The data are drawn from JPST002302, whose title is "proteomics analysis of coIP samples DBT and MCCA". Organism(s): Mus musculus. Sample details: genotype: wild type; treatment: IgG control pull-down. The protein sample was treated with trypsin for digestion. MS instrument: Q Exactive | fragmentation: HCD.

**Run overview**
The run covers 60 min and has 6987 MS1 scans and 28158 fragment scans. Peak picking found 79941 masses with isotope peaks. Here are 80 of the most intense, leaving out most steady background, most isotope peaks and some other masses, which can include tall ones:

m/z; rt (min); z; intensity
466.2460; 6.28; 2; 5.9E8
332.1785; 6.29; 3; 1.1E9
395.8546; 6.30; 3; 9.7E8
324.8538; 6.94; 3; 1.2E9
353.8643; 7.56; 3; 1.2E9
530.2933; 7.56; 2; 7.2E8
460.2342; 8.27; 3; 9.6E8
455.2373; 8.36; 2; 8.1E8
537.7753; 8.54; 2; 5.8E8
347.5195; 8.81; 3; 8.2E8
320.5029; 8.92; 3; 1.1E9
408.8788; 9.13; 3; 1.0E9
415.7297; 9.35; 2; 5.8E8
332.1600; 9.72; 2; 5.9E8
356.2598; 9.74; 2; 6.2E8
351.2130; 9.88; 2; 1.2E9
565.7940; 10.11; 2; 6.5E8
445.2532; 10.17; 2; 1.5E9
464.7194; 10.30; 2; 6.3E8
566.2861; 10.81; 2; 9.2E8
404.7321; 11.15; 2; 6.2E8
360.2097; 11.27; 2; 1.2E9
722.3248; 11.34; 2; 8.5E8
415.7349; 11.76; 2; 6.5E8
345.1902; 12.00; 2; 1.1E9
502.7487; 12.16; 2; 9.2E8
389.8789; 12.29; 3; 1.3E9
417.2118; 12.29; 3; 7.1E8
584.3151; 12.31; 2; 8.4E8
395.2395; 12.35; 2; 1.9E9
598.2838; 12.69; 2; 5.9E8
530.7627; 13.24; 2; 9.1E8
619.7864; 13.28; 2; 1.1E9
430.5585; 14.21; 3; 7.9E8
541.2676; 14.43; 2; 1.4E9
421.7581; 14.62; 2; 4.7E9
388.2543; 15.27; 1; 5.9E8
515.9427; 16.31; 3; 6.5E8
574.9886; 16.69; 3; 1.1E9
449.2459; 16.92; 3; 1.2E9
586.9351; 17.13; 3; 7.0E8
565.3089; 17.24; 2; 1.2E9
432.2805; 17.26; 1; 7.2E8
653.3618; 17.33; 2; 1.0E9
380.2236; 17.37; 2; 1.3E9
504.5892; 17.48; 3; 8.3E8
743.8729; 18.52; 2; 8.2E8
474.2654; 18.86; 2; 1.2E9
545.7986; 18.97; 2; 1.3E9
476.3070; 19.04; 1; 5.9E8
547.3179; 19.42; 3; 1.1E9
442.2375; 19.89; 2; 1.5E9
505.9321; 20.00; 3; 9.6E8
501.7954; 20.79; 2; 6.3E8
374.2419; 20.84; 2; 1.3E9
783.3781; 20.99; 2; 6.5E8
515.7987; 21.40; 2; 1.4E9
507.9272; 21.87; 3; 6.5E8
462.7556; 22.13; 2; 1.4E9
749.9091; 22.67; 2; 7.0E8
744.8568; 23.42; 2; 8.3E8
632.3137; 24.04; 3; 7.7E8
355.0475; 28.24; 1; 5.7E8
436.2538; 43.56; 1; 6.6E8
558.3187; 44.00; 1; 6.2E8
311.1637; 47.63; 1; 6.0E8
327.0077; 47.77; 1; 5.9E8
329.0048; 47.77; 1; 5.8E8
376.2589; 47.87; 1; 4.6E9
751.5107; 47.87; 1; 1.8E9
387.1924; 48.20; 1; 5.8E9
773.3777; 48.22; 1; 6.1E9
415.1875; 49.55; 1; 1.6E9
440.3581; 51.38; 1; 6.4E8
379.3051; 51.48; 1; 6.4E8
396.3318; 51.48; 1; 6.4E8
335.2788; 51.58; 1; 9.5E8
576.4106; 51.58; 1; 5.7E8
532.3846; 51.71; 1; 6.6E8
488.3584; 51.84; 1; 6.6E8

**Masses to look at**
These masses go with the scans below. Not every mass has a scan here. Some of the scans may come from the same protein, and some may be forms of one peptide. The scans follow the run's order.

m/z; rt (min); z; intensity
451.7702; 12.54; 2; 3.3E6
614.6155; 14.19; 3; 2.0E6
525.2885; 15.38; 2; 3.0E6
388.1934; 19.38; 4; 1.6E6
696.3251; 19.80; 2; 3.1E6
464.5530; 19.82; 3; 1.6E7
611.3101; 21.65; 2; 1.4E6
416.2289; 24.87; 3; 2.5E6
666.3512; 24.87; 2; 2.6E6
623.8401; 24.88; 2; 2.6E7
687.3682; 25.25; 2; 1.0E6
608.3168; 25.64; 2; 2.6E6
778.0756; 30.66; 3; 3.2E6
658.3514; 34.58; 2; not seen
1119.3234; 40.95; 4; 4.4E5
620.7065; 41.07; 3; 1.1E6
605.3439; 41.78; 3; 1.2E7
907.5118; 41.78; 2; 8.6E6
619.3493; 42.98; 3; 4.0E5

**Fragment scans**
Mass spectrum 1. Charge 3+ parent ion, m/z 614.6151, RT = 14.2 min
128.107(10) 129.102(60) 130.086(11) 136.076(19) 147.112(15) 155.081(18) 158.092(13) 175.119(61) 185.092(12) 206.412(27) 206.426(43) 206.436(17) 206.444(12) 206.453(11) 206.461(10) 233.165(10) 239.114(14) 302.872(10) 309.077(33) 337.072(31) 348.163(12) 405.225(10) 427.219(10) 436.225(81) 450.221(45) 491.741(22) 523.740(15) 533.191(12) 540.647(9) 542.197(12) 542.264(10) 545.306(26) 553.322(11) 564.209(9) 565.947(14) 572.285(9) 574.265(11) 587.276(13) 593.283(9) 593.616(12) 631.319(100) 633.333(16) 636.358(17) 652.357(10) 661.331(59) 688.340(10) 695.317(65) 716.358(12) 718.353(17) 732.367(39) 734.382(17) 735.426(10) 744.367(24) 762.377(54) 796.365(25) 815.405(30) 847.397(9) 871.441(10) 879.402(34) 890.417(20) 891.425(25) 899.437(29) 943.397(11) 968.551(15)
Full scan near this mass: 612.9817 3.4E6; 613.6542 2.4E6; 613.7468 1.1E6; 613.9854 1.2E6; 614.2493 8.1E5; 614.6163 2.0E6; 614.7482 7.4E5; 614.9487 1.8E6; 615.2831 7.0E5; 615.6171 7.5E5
Candidates:
1) FDRLETHM[Oxidation]TPEM[Oxidation]FR	high
From: ATP-dependent RNA helicase A (Dhx9, O70133)
Peak identities: 158.092 [y1-NH3] | 175.119 [y1] | 348.163 [y5²⁺] | 405.225 [y3-CH4SO] | 450.221 [b7²⁺] | 523.740 [b8²⁺] | 574.265 [b9²⁺] | 593.283 [p-CH4SO³⁺] | 593.616 [p-CH4SO³⁺ isotope] | 631.319 [y5-CH4SO] | 633.333 [a5] | 661.331 [b5] | 695.317 [y5] | 732.367 [y6-CH4SO] | 734.382 [a6] | 744.367 [b6-H2O] | 762.377 [b6] | 796.365 [y6] | 871.441 [a7] | 879.402 [y7-CH4SO] | 899.437 [b7] | 943.397 [y7]

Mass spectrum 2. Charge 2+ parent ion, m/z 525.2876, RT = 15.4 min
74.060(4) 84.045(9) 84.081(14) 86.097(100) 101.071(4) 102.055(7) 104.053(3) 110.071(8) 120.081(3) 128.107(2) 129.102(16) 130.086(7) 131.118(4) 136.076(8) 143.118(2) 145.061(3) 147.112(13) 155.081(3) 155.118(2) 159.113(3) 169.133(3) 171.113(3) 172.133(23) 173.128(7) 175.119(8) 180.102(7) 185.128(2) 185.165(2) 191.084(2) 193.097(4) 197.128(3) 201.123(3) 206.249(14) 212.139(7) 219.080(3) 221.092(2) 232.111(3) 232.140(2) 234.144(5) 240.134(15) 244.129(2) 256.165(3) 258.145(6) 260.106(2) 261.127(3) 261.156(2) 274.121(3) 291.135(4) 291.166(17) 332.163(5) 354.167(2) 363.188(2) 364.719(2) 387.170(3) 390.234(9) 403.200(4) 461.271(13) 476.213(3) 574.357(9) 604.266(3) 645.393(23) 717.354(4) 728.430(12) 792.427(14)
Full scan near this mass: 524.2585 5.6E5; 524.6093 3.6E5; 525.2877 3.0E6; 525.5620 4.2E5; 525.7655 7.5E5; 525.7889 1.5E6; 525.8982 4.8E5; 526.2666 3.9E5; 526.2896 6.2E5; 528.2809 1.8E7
Candidates:
1) GSIM[Oxidation]ALAVGSK	very high
From: Collagen, type VI, alpha 3 (Col6a3, J3QQ16)
Peak identities: 84.081 [imm. K-NH3] | 86.097 [imm. L/I] | 104.053 [imm. M] | 129.102 [y1-H2O] | 130.086 [y1-NH3] | 143.118 [internal-AV-CO] | 145.061 [b2] | 147.112 [y1] | 171.113 [internal-AV] | 173.128 [internal-SI-CO] | 185.128 [internal-AL] | 191.084 [internal-M[Oxidation]A-CO] | 201.123 [internal-SI] | 219.080 [internal-M[Oxidation]A] | 234.144 [y2] | 240.134 [b3-H2O] | 244.129 [internal-VGS] | 256.165 [internal-ALA] | 258.145 [b3] | 261.127 [internal-IM[Oxidation]] | 291.166 [y3] | 332.163 [internal-IM[Oxidation]A] | 387.170 [b4-H2O] | 390.234 [y4] | 403.200 [internal-M[Oxidation]ALA] | 461.271 [y5] | 476.213 [b5] | 574.357 [y6] | 645.393 [y7] | 728.430 [y8-CH4SO] | 792.427 [y8]

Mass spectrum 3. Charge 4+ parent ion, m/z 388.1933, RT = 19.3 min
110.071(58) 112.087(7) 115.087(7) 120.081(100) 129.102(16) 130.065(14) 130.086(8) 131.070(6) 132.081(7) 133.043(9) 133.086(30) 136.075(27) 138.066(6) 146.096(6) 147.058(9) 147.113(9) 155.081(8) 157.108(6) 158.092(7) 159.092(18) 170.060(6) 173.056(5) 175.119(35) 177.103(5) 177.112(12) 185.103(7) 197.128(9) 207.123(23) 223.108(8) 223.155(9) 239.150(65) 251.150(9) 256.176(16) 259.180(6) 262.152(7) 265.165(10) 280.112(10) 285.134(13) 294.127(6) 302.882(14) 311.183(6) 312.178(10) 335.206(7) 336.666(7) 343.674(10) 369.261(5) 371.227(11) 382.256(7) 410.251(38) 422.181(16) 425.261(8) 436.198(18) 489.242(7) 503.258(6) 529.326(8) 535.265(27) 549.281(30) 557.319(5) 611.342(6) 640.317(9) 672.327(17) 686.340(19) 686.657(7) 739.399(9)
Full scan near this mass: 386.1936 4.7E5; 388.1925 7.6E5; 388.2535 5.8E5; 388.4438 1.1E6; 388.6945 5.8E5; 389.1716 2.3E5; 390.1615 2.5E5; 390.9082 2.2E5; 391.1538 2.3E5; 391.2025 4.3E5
Candidates:
1) VRPGFC[Carbamidomethyl]FHLC[Propionamide]SR	high
From: ATP-dependent RNA helicase A (Dhx9, O70133)
Peak identities: 110.071 [imm. H] | 112.087 [imm. R-NH3] | 120.081 [b2-NH3²⁺] | 133.043 [imm. C(cam)] | 155.081 [internal-PG] | 157.108 [y1-H2O] | 158.092 [y1-NH3] | 175.119 [y1] | 223.155 [internal-HL-CO] | 239.150 [b2-NH3] | 251.150 [internal-HL] | 256.176 [b2] | 262.152 [y2] | 285.134 [internal-FH] | 311.183 [internal-RPG] | 343.674 [y5²⁺] | 382.256 [a4] | 410.251 [b4] | 436.198 [y3] | 529.326 [a5] | 549.281 [y4] | 557.319 [b5] | 686.340 [y5]

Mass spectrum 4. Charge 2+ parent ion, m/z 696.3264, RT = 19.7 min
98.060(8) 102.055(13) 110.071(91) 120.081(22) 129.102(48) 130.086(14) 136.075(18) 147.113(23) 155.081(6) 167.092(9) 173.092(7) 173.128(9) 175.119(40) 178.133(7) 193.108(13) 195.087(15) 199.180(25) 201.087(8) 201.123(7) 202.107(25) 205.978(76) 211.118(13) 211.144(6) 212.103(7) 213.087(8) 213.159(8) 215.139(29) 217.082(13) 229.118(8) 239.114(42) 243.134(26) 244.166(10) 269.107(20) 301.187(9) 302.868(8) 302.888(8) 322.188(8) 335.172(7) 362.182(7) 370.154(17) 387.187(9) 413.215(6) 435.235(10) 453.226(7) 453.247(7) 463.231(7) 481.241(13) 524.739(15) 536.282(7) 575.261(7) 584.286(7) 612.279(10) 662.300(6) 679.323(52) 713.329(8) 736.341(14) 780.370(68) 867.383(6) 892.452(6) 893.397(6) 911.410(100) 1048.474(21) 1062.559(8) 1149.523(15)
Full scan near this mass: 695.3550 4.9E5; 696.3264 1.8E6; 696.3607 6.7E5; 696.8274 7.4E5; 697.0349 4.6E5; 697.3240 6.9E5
Candidates:
1) LETHMTPEMFR	very high
From: ATP-dependent RNA helicase A (Dhx9, O70133)
Peak identities: 102.055 [imm. E] | 110.071 [imm. H] | 120.081 [imm. F] | 175.119 [y1] | 211.118 [internal-TH-CO] | 215.139 [a2] | 239.114 [internal-TH] | 243.134 [b2] | 269.107 [internal-HM] | 322.188 [y2] | 370.154 [internal-THM] | 453.226 [y3] | 453.247 [a4] | 463.231 [b4-H2O] | 481.241 [b4] | 524.739 [y8²⁺] | 575.261 [y9²⁺] | 584.286 [a5] | 612.279 [b5] | 662.300 [y5-NH3] | 679.323 [y5] | 713.329 [b6] | 780.370 [y6] | 893.397 [y7-H2O] | 911.410 [y7] | 1048.474 [y8] | 1149.523 [y9]

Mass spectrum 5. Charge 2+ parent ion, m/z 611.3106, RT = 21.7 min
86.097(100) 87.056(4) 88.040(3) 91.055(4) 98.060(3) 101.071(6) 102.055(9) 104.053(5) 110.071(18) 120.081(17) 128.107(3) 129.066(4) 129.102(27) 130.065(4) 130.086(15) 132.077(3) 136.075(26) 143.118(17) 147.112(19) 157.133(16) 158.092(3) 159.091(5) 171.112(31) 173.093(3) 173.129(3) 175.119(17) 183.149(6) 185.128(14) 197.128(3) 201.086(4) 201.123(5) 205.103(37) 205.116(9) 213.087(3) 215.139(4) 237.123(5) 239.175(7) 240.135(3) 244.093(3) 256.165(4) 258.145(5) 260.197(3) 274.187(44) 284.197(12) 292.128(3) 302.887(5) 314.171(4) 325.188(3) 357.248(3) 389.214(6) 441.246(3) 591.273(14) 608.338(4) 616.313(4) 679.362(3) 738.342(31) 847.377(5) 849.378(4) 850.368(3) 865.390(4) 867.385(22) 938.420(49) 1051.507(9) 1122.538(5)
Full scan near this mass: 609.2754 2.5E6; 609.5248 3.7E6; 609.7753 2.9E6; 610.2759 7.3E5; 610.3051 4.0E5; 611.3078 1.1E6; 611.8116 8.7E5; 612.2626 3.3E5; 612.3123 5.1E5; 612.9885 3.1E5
Candidates:
1) VAIAQ[Deamidated]FSDDVR	very high
From: Collagen, type VI, alpha 3 (Col6a3, J3QQ16)
Peak identities: 86.097 [imm. L/I] | 88.040 [imm. D] | 120.081 [imm. F] | 143.118 [a2] | 157.133 [internal-AI-CO] | 158.092 [y1-NH3] | 171.112 [b2] | 173.093 [internal-AQ[Deamidated]-CO] | 175.119 [y1] | 185.128 [internal-AI] | 201.086 [internal-AQ[Deamidated]] | 256.165 [internal-AIA] | 274.187 [y2] | 284.197 [b3] | 314.171 [internal-IAQ[Deamidated]] | 389.214 [y3] | 591.273 [y5] | 738.342 [y6] | 849.378 [y7-H2O] | 867.385 [y7] | 938.420 [y8] | 1051.507 [y9] | 1122.538 [y10]

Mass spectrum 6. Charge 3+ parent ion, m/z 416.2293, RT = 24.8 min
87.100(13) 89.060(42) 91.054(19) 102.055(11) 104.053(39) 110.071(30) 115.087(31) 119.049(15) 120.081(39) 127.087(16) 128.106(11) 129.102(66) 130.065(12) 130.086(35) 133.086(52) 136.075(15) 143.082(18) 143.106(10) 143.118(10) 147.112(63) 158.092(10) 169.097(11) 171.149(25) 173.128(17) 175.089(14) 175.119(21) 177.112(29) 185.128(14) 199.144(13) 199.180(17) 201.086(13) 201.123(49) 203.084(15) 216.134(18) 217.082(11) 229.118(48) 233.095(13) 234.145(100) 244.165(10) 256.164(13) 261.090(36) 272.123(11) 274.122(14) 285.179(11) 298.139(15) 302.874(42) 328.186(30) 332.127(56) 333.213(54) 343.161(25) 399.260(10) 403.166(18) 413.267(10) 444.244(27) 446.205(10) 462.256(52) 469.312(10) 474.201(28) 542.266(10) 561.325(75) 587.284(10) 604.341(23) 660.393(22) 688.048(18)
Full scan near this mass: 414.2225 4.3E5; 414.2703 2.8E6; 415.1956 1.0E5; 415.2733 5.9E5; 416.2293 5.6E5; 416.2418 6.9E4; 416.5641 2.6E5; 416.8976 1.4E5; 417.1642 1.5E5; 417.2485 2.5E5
Candidates:
1) AAMEALVVEVSK	very high
From: ATP-dependent RNA helicase A (Dhx9, O70133)
Peak identities: 102.055 [imm. E] | 104.053 [imm. M] | 115.087 [a2] | 129.102 [y1-H2O] | 130.086 [y1-NH3] | 143.082 [b2] | 147.112 [y1] | 216.134 [y2-H2O] | 234.145 [y2] | 274.122 [b3] | 328.186 [internal-VVE] | 332.127 [internal-AME] | 333.213 [y3] | 403.166 [b4] | 444.244 [y4-H2O] | 446.205 [a5] | 462.256 [y4] | 474.201 [b5] | 561.325 [y5] | 587.284 [b6] | 660.393 [y6]

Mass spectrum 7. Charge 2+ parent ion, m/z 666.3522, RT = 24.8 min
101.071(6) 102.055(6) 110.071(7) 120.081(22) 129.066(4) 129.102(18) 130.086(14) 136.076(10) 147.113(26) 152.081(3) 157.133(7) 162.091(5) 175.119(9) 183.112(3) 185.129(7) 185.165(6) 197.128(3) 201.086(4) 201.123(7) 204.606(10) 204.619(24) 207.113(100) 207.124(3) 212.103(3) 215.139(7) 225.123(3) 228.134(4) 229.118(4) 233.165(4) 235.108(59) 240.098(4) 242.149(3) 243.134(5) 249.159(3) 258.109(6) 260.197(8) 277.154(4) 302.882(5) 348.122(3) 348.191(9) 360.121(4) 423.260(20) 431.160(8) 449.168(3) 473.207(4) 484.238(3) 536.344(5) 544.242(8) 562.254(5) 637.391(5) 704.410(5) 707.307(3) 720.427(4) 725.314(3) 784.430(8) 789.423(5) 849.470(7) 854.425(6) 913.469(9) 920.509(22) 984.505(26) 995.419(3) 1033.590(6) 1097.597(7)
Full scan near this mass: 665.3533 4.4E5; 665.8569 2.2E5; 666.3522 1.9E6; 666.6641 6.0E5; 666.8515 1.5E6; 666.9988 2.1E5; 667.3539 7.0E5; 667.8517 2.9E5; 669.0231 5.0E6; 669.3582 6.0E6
Candidates:
1) SFIAEM[Oxidation]TIYIK	very high
From: ATP-dependent RNA helicase A (Dhx9, O70133)
Peak identities: 102.055 [imm. E] | 120.081 [imm. F] | 129.102 [y1-H2O] | 130.086 [y1-NH3] | 136.076 [imm. Y] | 147.113 [y1] | 157.133 [internal-IA-CO] | 185.129 [internal-IA] | 197.128 [internal-TI-H2O] | 201.086 [internal-AE] | 207.113 [a2] | 215.139 [internal-TI] | 235.108 [b2] | 249.159 [internal-IY-CO] | 260.197 [y2] | 277.154 [internal-IY] | 348.122 [internal-AEM[Oxidation]] | 348.191 [b3] | 423.260 [y3] | 449.168 [internal-AEM[Oxidation]T] | 484.238 [y8-NH3²⁺] | 536.344 [y4] | 637.391 [y5] | 720.427 [y6-CH4SO] | 784.430 [y6] | 849.470 [y7-CH4SO] | 913.469 [y7] | 920.509 [y8-CH4SO] | 984.505 [y8] | 1033.590 [y9-CH4SO] | 1097.597 [y9]

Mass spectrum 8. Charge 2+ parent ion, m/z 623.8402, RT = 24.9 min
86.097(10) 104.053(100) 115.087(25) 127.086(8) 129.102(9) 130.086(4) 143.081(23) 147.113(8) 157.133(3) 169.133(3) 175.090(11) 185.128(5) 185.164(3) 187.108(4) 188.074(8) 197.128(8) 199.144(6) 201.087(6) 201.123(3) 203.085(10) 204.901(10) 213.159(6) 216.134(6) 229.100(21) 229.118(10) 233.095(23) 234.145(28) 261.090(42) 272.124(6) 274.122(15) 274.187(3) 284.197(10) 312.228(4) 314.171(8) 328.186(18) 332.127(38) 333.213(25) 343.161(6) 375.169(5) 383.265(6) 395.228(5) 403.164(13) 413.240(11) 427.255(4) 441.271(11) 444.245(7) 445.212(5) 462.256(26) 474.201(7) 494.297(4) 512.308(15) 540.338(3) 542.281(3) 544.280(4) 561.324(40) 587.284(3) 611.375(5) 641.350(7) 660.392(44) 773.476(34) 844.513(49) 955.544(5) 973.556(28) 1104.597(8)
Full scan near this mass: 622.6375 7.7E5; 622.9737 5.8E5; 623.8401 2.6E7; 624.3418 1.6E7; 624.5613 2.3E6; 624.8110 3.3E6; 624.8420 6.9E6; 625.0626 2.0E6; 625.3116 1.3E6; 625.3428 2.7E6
Same neutral mass as scan 6, in a different charge state and at about the same time. Shared peaks include that scan's b5, b6, y1, y2, y3, y4, y5 and y6.
Candidates:
1) AAMEALVVEVSK	very high
From: ATP-dependent RNA helicase A (Dhx9, O70133)
Peak identities: 86.097 [imm. L/I] | 104.053 [imm. M] | 115.087 [a2] | 129.102 [y1-H2O] | 130.086 [y1-NH3] | 143.081 [b2] | 147.113 [y1] | 157.133 [internal-AL-CO] | 175.090 [internal-AM-CO] | 185.128 [internal-AL] | 185.164 [internal-LV-CO] | 187.108 [internal-VS] | 199.144 [internal-VV] | 201.087 [internal-EA] | 201.123 [internal-VE-CO] | 203.085 [internal-AM] | 213.159 [internal-LV] | 216.134 [y2-H2O] | 229.118 [internal-VE] | 233.095 [internal-ME-CO] | 234.145 [y2] | 261.090 [internal-ME] | 274.122 [b3] | 284.197 [internal-ALV] | 312.228 [internal-LVV] | 314.171 [internal-EAL] | 328.186 [internal-VVE] | 332.127 [internal-AME] | 333.213 [y3] | 375.169 [a4] | 383.265 [internal-ALVV] | 403.164 [b4] | 413.240 [internal-EALV] | 427.255 [internal-VVEV] | 441.271 [internal-LVVE] | 444.245 [y4-H2O] | 445.212 [internal-MEAL] | 462.256 [y4] | 474.201 [b5] | 561.324 [y5] | 587.284 [b6] | 660.392 [y6] | 773.476 [y7] | 844.513 [y8] | 955.544 [y9-H2O] | 973.556 [y9] | 1104.597 [y10]

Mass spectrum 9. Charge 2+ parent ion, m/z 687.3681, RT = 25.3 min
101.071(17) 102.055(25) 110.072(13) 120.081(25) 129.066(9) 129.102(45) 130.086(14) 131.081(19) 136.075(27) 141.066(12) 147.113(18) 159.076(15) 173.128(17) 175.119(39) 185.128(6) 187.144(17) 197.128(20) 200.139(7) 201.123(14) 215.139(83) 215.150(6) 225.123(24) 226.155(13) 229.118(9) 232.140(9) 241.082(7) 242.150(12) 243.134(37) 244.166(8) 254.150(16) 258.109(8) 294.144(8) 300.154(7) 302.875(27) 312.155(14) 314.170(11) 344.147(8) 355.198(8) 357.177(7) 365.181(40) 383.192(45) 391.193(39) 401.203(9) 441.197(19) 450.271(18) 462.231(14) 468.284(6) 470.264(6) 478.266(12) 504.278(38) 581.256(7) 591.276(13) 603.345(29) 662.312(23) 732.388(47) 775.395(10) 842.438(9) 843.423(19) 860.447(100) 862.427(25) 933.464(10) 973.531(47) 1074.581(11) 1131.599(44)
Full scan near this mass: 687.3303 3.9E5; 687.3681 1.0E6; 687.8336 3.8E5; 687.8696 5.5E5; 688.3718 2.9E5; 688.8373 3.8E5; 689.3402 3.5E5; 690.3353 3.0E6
Candidates:
1) ELGTIQQ[Deamidated]VISER	very high
From: Collagen, type VI, alpha 3 (Col6a3, J3QQ16)
Peak identities: 101.071 [imm. Q] | 102.055 [a1] | 131.081 [internal-GT-CO] | 141.066 [internal-GT-H2O] | 159.076 [internal-GT] | 173.128 [internal-IS-CO] | 175.119 [y1] | 201.123 [internal-IS] | 215.139 [a2] | 225.123 [b2-H2O] | 229.118 [internal-Q[Deamidated]V] | 242.150 [internal-IQ] | 243.134 [b2] | 258.109 [internal-QQ[Deamidated]] | 300.154 [b3] | 357.177 [internal-QQ[Deamidated]V] | 383.192 [b4-H2O] | 391.193 [y3] | 401.203 [b4] | 470.264 [internal-IQQ[Deamidated]V] | 478.266 [y8-H2O²⁺] | 504.278 [y4] | 603.345 [y5] | 732.388 [y6] | 842.438 [y7-H2O] | 843.423 [y7-NH3] | 860.447 [y7] | 973.531 [y8] | 1074.581 [y9] | 1131.599 [y10]

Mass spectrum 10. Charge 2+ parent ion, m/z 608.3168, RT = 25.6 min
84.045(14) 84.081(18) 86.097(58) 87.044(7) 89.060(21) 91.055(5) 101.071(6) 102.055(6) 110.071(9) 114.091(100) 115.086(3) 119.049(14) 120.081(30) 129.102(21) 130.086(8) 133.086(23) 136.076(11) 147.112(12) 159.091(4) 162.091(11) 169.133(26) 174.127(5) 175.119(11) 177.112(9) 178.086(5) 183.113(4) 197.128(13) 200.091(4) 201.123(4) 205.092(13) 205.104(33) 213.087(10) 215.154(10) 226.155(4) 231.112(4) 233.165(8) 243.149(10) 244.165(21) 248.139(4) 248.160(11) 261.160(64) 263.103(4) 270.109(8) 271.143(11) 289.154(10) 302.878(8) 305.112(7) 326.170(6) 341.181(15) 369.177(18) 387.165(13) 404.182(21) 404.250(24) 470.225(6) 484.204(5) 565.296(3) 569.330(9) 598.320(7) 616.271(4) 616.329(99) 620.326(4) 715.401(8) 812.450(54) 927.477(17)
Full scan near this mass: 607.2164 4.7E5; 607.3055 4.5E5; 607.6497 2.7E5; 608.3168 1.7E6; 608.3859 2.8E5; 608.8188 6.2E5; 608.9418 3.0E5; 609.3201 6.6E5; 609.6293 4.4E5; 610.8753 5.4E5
Candidates:
1) [Acetyl]-VFDPVPDGVTK	high
From: ATP-dependent RNA helicase A (Dhx9, O70133)
Peak identities: 84.081 [imm. K-NH3] | 114.091 [a1] | 120.081 [imm. F] | 129.102 [y1-H2O] | 130.086 [y1-NH3] | 147.112 [y1] | 169.133 [internal-PV-CO] | 183.113 [internal-VT-H2O] | 197.128 [internal-PV] | 201.123 [internal-VT] | 213.087 [internal-DP] | 248.160 [y2] | 261.160 [a2] | 263.103 [internal-FD] | 270.109 [internal-PDG] | 271.143 [b2-H2O] | 289.154 [b2] | 369.177 [internal-VPDG] | 404.182 [b3] | 404.250 [y4] | 470.225 [internal-PDGVT] | 565.296 [internal-PVPDGV] | 598.320 [y6-H2O] | 616.329 [y6] | 715.401 [y7] | 812.450 [y8] | 927.477 [y9]

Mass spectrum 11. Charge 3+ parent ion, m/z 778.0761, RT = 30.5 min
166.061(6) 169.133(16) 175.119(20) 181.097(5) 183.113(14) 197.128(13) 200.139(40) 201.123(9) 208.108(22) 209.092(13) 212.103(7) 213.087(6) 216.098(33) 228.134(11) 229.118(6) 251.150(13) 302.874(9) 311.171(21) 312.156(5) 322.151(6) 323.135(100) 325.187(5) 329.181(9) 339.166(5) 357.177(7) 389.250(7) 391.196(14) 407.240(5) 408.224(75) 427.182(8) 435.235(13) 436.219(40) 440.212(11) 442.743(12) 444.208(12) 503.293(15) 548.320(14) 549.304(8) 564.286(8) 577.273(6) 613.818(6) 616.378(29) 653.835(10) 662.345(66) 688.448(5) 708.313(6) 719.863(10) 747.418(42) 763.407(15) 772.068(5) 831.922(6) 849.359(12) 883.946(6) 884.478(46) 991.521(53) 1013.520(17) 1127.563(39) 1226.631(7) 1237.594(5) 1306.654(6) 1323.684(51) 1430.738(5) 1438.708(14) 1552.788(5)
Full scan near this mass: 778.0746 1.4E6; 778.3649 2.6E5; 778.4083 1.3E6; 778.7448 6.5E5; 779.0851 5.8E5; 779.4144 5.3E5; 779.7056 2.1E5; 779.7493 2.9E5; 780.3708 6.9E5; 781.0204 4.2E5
Candidates:
1) QPNIISQLDPVNEHMLNTIR	very high
From: ATP-dependent RNA helicase A (Dhx9, O70133)
Peak identities: 169.133 [internal-PV-CO] | 175.119 [y1] | 183.113 [internal-IS-H2O] | 197.128 [internal-PV] | 200.139 [internal-NI-CO] | 201.123 [internal-IS] | 208.108 [b2-H2O] | 209.092 [b2-NH3] | 212.103 [internal-PN] | 213.087 [internal-DP] | 216.098 [internal-SQ] | 228.134 [internal-NI] | 229.118 [internal-LD] | 311.171 [internal-PVN] | 312.156 [internal-DPV] | 322.151 [b3-H2O] | 323.135 [b3-NH3] | 325.187 [internal-PNI] | 329.181 [internal-ISQ] | 357.177 [internal-QLD] | 389.250 [y3] | 435.235 [b4-H2O] | 436.219 [b4-NH3] | 440.212 [internal-PVNE] | 442.743 [y7²⁺] | 444.208 [internal-SQLD] | 503.293 [y4] | 548.320 [b5-H2O] | 549.304 [b5-NH3] | 564.286 [y9²⁺] | 577.273 [internal-PVNEH] | 613.818 [y10²⁺] | 616.378 [y5] | 653.835 [y11-NH3²⁺] | 662.345 [y11²⁺] | 708.313 [internal-PVNEHM] | 719.863 [y12²⁺] | 747.418 [y6] | 763.407 [b7-H2O] | 772.068 [p-H2O³⁺] | 831.922 [y14-NH3²⁺] | 883.946 [y15²⁺] | 884.478 [y7] | 991.521 [b9-H2O] | 1013.520 [y8] | 1127.563 [y9] | 1226.631 [y10] | 1306.654 [y11-NH3] | 1323.684 [y11] | 1430.738 [b13-H2O] | 1438.708 [y12]

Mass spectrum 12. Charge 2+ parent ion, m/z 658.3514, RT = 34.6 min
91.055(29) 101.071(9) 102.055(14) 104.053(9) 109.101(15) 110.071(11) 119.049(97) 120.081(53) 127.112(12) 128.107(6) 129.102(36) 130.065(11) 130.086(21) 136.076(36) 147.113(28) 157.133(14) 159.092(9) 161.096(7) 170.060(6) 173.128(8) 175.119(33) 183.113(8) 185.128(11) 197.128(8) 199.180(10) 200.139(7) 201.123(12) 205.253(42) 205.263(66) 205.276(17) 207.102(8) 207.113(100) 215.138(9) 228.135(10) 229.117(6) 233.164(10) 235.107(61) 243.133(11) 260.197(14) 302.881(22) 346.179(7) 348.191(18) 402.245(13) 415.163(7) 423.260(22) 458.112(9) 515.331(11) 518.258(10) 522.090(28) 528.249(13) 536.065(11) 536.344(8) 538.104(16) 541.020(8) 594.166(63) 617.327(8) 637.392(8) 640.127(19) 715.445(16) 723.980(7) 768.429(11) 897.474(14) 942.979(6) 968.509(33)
Against scan 7, the neutral mass is about 16.00 Da lighter. The peaks in common include scan 7's b2, b3, y1, y2, y3, y4 and y5. Moved by the same mass: scan 7's y6 to 768.429, y7 to 897.474, y8 to 968.509.
Candidates:
1) SFIAEMTIYIK	very high
From: ATP-dependent RNA helicase A (Dhx9, O70133)
Peak identities: 102.055 [imm. E] | 104.053 [imm. M] | 120.081 [imm. F] | 129.102 [y1-H2O] | 130.086 [y1-NH3] | 136.076 [imm. Y] | 147.113 [y1] | 207.113 [a2] | 235.107 [b2] | 260.197 [y2] | 346.179 [internal-MTI] | 348.191 [b3] | 423.260 [y3] | 536.344 [y4] | 637.392 [y5] | 768.429 [y6] | 897.474 [y7] | 968.509 [y8]

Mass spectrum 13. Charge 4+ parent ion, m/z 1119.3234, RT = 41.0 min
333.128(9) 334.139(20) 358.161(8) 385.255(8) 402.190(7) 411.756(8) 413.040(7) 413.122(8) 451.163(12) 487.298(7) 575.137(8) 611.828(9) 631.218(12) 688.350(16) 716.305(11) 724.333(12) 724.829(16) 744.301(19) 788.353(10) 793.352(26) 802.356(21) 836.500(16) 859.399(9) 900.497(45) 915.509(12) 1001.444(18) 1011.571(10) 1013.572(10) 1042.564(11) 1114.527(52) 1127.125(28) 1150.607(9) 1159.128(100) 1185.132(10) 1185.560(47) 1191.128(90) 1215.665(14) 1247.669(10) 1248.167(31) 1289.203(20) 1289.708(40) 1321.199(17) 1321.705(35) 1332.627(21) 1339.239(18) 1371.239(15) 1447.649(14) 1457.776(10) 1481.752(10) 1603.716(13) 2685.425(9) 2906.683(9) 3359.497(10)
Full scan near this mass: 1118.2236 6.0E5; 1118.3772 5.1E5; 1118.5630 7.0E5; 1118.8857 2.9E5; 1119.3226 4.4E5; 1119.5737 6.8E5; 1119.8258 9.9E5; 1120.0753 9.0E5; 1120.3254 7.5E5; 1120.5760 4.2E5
Candidates:
1) AADEDELKEIAFDSSLVFIPAEFRPAPLQNM[Oxidation]LPSLM[Oxidation]APLR	high
From: Collagen, type VI, alpha 3 (Col6a3, J3QQ16)
Peak identities: 334.139 [internal-AFD] | 358.161 [internal-DEL] | 385.255 [y3] | 631.218 [b6] | 716.305 [a7] | 724.333 [b13²⁺] | 724.829 [b13²⁺ isotope] | 744.301 [b7] | 802.356 [b15-H2O²⁺] | 836.500 [y8-CH4SO] | 859.399 [b16-NH3²⁺] | 900.497 [y8] | 1001.444 [b9] | 1013.572 [y9] | 1042.564 [y18²⁺] | 1114.527 [b10] | 1159.128 [y21-CH4SO²⁺] | 1185.560 [b11] | 1191.128 [y21²⁺] | 1215.665 [y22-CH4SO²⁺] | 1247.669 [y22²⁺] | 1289.203 [y23-CH4SO²⁺] | 1289.708 [y23-CH4SO²⁺ isotope] | 1321.199 [y23²⁺] | 1321.705 [y23²⁺ isotope] | 1332.627 [b12] | 1447.649 [b13] | 1603.716 [b15-H2O]

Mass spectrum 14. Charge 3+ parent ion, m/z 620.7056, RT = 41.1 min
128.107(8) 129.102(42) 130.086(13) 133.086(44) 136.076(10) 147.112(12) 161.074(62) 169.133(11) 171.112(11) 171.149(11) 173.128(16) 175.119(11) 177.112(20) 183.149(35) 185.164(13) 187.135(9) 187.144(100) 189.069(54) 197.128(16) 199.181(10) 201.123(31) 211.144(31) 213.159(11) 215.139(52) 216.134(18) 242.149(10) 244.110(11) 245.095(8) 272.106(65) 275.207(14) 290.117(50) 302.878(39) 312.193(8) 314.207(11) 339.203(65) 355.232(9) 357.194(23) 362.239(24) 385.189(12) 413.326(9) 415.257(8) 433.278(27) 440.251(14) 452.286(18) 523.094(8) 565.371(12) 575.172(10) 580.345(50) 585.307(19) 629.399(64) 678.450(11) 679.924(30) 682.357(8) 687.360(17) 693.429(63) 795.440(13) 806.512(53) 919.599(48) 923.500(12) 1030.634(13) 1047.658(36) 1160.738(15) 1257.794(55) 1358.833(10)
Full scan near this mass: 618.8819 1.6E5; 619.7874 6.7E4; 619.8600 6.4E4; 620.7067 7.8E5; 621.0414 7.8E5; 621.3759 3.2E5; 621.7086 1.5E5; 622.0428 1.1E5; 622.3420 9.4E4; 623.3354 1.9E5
Candidates:
1) GMTLVTPLQLLLFASKK	very high
From: ATP-dependent RNA helicase A (Dhx9, O70133)
Peak identities: 129.102 [y1-H2O] | 130.086 [y1-NH3] | 147.112 [y1] | 161.074 [a2] | 173.128 [internal-VT-CO] | 183.149 [internal-PL-CO] | 185.164 [internal-LV-CO] | 187.144 [internal-TL-CO] | 189.069 [b2] | 197.128 [internal-TL-H2O] | 201.123 [internal-VT] | 211.144 [internal-PL] | 213.159 [internal-LV] | 215.139 [internal-TL] | 216.134 [internal-SK] | 242.149 [internal-LQ] | 272.106 [b3-H2O] | 275.207 [y2] | 290.117 [b3] | 312.193 [internal-TPL] | 314.207 [internal-TLV] | 339.203 [internal-PLQ] | 355.232 [internal-LQL] | 362.239 [y3] | 385.189 [b4-H2O] | 415.257 [internal-TLVT] | 433.278 [y4] | 440.251 [internal-TPLQ] | 452.286 [internal-PLQL] | 565.371 [internal-PLQLL] | 580.345 [y5] | 585.307 [b6-H2O] | 629.399 [y11²⁺] | 678.450 [internal-PLQLLL] | 679.924 [y12²⁺] | 682.357 [b7-H2O] | 693.429 [y6] | 795.440 [b8-H2O] | 806.512 [y7] | 919.599 [y8] | 923.500 [b9-H2O] | 1030.634 [y9-NH3] | 1047.658 [y9] | 1160.738 [y10] | 1257.794 [y11] | 1358.833 [y12]

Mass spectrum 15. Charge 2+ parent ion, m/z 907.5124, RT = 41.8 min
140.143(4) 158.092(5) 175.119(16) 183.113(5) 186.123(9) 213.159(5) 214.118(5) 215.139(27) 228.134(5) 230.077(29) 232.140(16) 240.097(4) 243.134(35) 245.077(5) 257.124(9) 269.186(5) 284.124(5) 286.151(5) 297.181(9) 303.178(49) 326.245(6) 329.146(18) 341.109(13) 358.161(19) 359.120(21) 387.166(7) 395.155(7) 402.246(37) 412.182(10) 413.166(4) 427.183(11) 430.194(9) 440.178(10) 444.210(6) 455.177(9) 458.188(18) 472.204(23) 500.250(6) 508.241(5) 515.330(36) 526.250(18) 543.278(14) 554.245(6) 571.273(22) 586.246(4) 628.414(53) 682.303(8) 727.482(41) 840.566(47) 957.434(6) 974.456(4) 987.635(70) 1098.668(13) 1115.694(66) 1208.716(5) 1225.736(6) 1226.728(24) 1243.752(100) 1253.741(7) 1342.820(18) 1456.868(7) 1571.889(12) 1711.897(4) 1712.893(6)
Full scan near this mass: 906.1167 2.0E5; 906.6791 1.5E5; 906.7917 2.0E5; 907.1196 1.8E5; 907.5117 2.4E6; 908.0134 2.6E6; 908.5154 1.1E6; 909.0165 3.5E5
Candidates:
1) IEDNVQQFLVLLVAGR	very high
From: Collagen, type VI, alpha 3 (Col6a3, J3QQ16)
Peak identities: 158.092 [y1-NH3] | 175.119 [y1] | 186.123 [internal-NV-CO] | 213.159 [internal-LV] | 214.118 [internal-NV] | 215.139 [a2] | 228.134 [internal-VQ] | 230.077 [internal-DN] | 232.140 [y2] | 243.134 [b2] | 245.077 [internal-ED] | 257.124 [internal-QQ] | 286.151 [y3-NH3] | 303.178 [y3] | 326.245 [internal-LVL] | 329.146 [internal-DNV] | 341.109 [internal-EDN-H2O] | 358.161 [b3] | 359.120 [internal-EDN] | 402.246 [y4] | 444.210 [a4] | 455.177 [b4-NH3] | 458.188 [internal-EDNV] | 472.204 [b4] | 515.330 [y5] | 543.278 [a5] | 554.245 [b5-NH3] | 571.273 [b5] | 628.414 [y6] | 682.303 [b6-NH3] | 727.482 [y7] | 840.566 [y8] | 957.434 [b8-NH3] | 974.456 [b8] | 987.635 [y9] | 1098.668 [y10-NH3] | 1115.694 [y10] | 1226.728 [y11-NH3] | 1243.752 [y11] | 1342.820 [y12] | 1456.868 [y13] | 1571.889 [y14]

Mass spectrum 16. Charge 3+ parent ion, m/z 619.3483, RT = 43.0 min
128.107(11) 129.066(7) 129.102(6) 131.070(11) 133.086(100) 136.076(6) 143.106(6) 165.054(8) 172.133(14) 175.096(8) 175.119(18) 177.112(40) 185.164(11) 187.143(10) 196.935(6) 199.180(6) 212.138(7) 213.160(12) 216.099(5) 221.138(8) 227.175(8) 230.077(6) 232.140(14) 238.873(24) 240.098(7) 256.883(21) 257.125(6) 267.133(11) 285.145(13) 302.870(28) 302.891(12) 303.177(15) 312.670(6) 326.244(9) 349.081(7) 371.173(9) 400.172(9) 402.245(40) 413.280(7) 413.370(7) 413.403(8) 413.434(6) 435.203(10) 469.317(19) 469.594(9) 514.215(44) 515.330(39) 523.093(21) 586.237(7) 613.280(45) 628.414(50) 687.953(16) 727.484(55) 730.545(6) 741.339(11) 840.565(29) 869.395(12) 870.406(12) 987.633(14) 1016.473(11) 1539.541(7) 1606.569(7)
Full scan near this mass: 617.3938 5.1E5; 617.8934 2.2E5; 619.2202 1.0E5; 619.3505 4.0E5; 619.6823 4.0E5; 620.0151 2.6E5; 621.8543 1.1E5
Against scan 15, the neutral mass is about 42.01 Da heavier. Recurring here: that scan's y2, y3, y4, y5, y6, y7, y8 and y9. Moved by the same mass: that scan's b2 to 285.145, b3 to 400.172, b4 to 514.215, b5 to 613.280, b8 to 1016.473.
Candidates:
1) [Acetyl]-IEDNVQQFLVLLVAGR	high
From: Collagen, type VI, alpha 3 (Col6a3, J3QQ16)
Peak identities: 128.107 [a1] | 129.066 [internal-AG] | 175.119 [y1] | 185.164 [internal-LV-CO] | 199.180 [internal-LL-CO] | 213.160 [internal-LV] | 227.175 [internal-LL] | 230.077 [internal-DN] | 232.140 [y2] | 257.125 [internal-QQ] | 267.133 [b2-H2O] | 285.145 [b2] | 303.177 [y3] | 326.244 [internal-LVL] | 400.172 [b3] | 402.245 [y4] | 514.215 [b4] | 515.330 [y5] | 613.280 [b5] | 628.414 [y6] | 727.484 [y7] | 741.339 [b6] | 840.565 [y8] | 869.395 [b7] | 870.406 [b7 isotope] | 987.633 [y9] | 1016.473 [b8]

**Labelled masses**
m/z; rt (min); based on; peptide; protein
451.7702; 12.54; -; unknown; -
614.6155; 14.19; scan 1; FDRLETHM[Oxidation]TPEM[Oxidation]FR; Dhx9
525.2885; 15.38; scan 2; GSIM[Oxidation]ALAVGSK; Col6a3
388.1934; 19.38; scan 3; VRPGFC[Carbamidomethyl]FHLC[Propionamide]SR; Dhx9
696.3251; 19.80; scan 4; LETHMTPEMFR; Dhx9
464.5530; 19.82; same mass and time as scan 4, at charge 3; LETHMTPEMFR; Dhx9
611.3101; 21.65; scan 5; VAIAQ[Deamidated]FSDDVR; Col6a3
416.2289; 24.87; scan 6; AAMEALVVEVSK; Dhx9
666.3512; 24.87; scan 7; SFIAEM[Oxidation]TIYIK; Dhx9
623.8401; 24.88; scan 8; AAMEALVVEVSK; Dhx9
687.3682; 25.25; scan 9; ELGTIQQ[Deamidated]VISER; Col6a3
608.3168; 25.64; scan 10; [Acetyl]-VFDPVPDGVTK; Dhx9
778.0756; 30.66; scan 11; QPNIISQLDPVNEHMLNTIR; Dhx9
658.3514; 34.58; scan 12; SFIAEMTIYIK; Dhx9
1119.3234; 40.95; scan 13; AADEDELKEIAFDSSLVFIPAEFRPAPLQNM[Oxidation]LPSLM[Oxidation]APLR; Col6a3
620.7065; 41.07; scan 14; GMTLVTPLQLLLFASKK; Dhx9
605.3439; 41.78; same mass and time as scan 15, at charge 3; IEDNVQQFLVLLVAGR; Col6a3
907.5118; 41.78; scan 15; IEDNVQQFLVLLVAGR; Col6a3
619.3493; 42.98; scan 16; [Acetyl]-IEDNVQQFLVLLVAGR; Col6a3

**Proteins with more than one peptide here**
- Scans 1, 3, 4, 6, 7, 8, 10, 11, 12 and 14: 8 peptides of ATP-dependent RNA helicase A (Dhx9, O70133). These scans cover residues 212-222, 700-710, 770-781, 784-797, 1060-1076 and 1106-1137 of its 1380 residues.
- Scans 2, 5, 9, 13, 15 and 16: 5 peptides of Collagen, type VI, alpha 3 (Col6a3, J3QQ16). These scans cover residues 167-217, 267-277, 328-343 and 583-594 of its 2677 residues.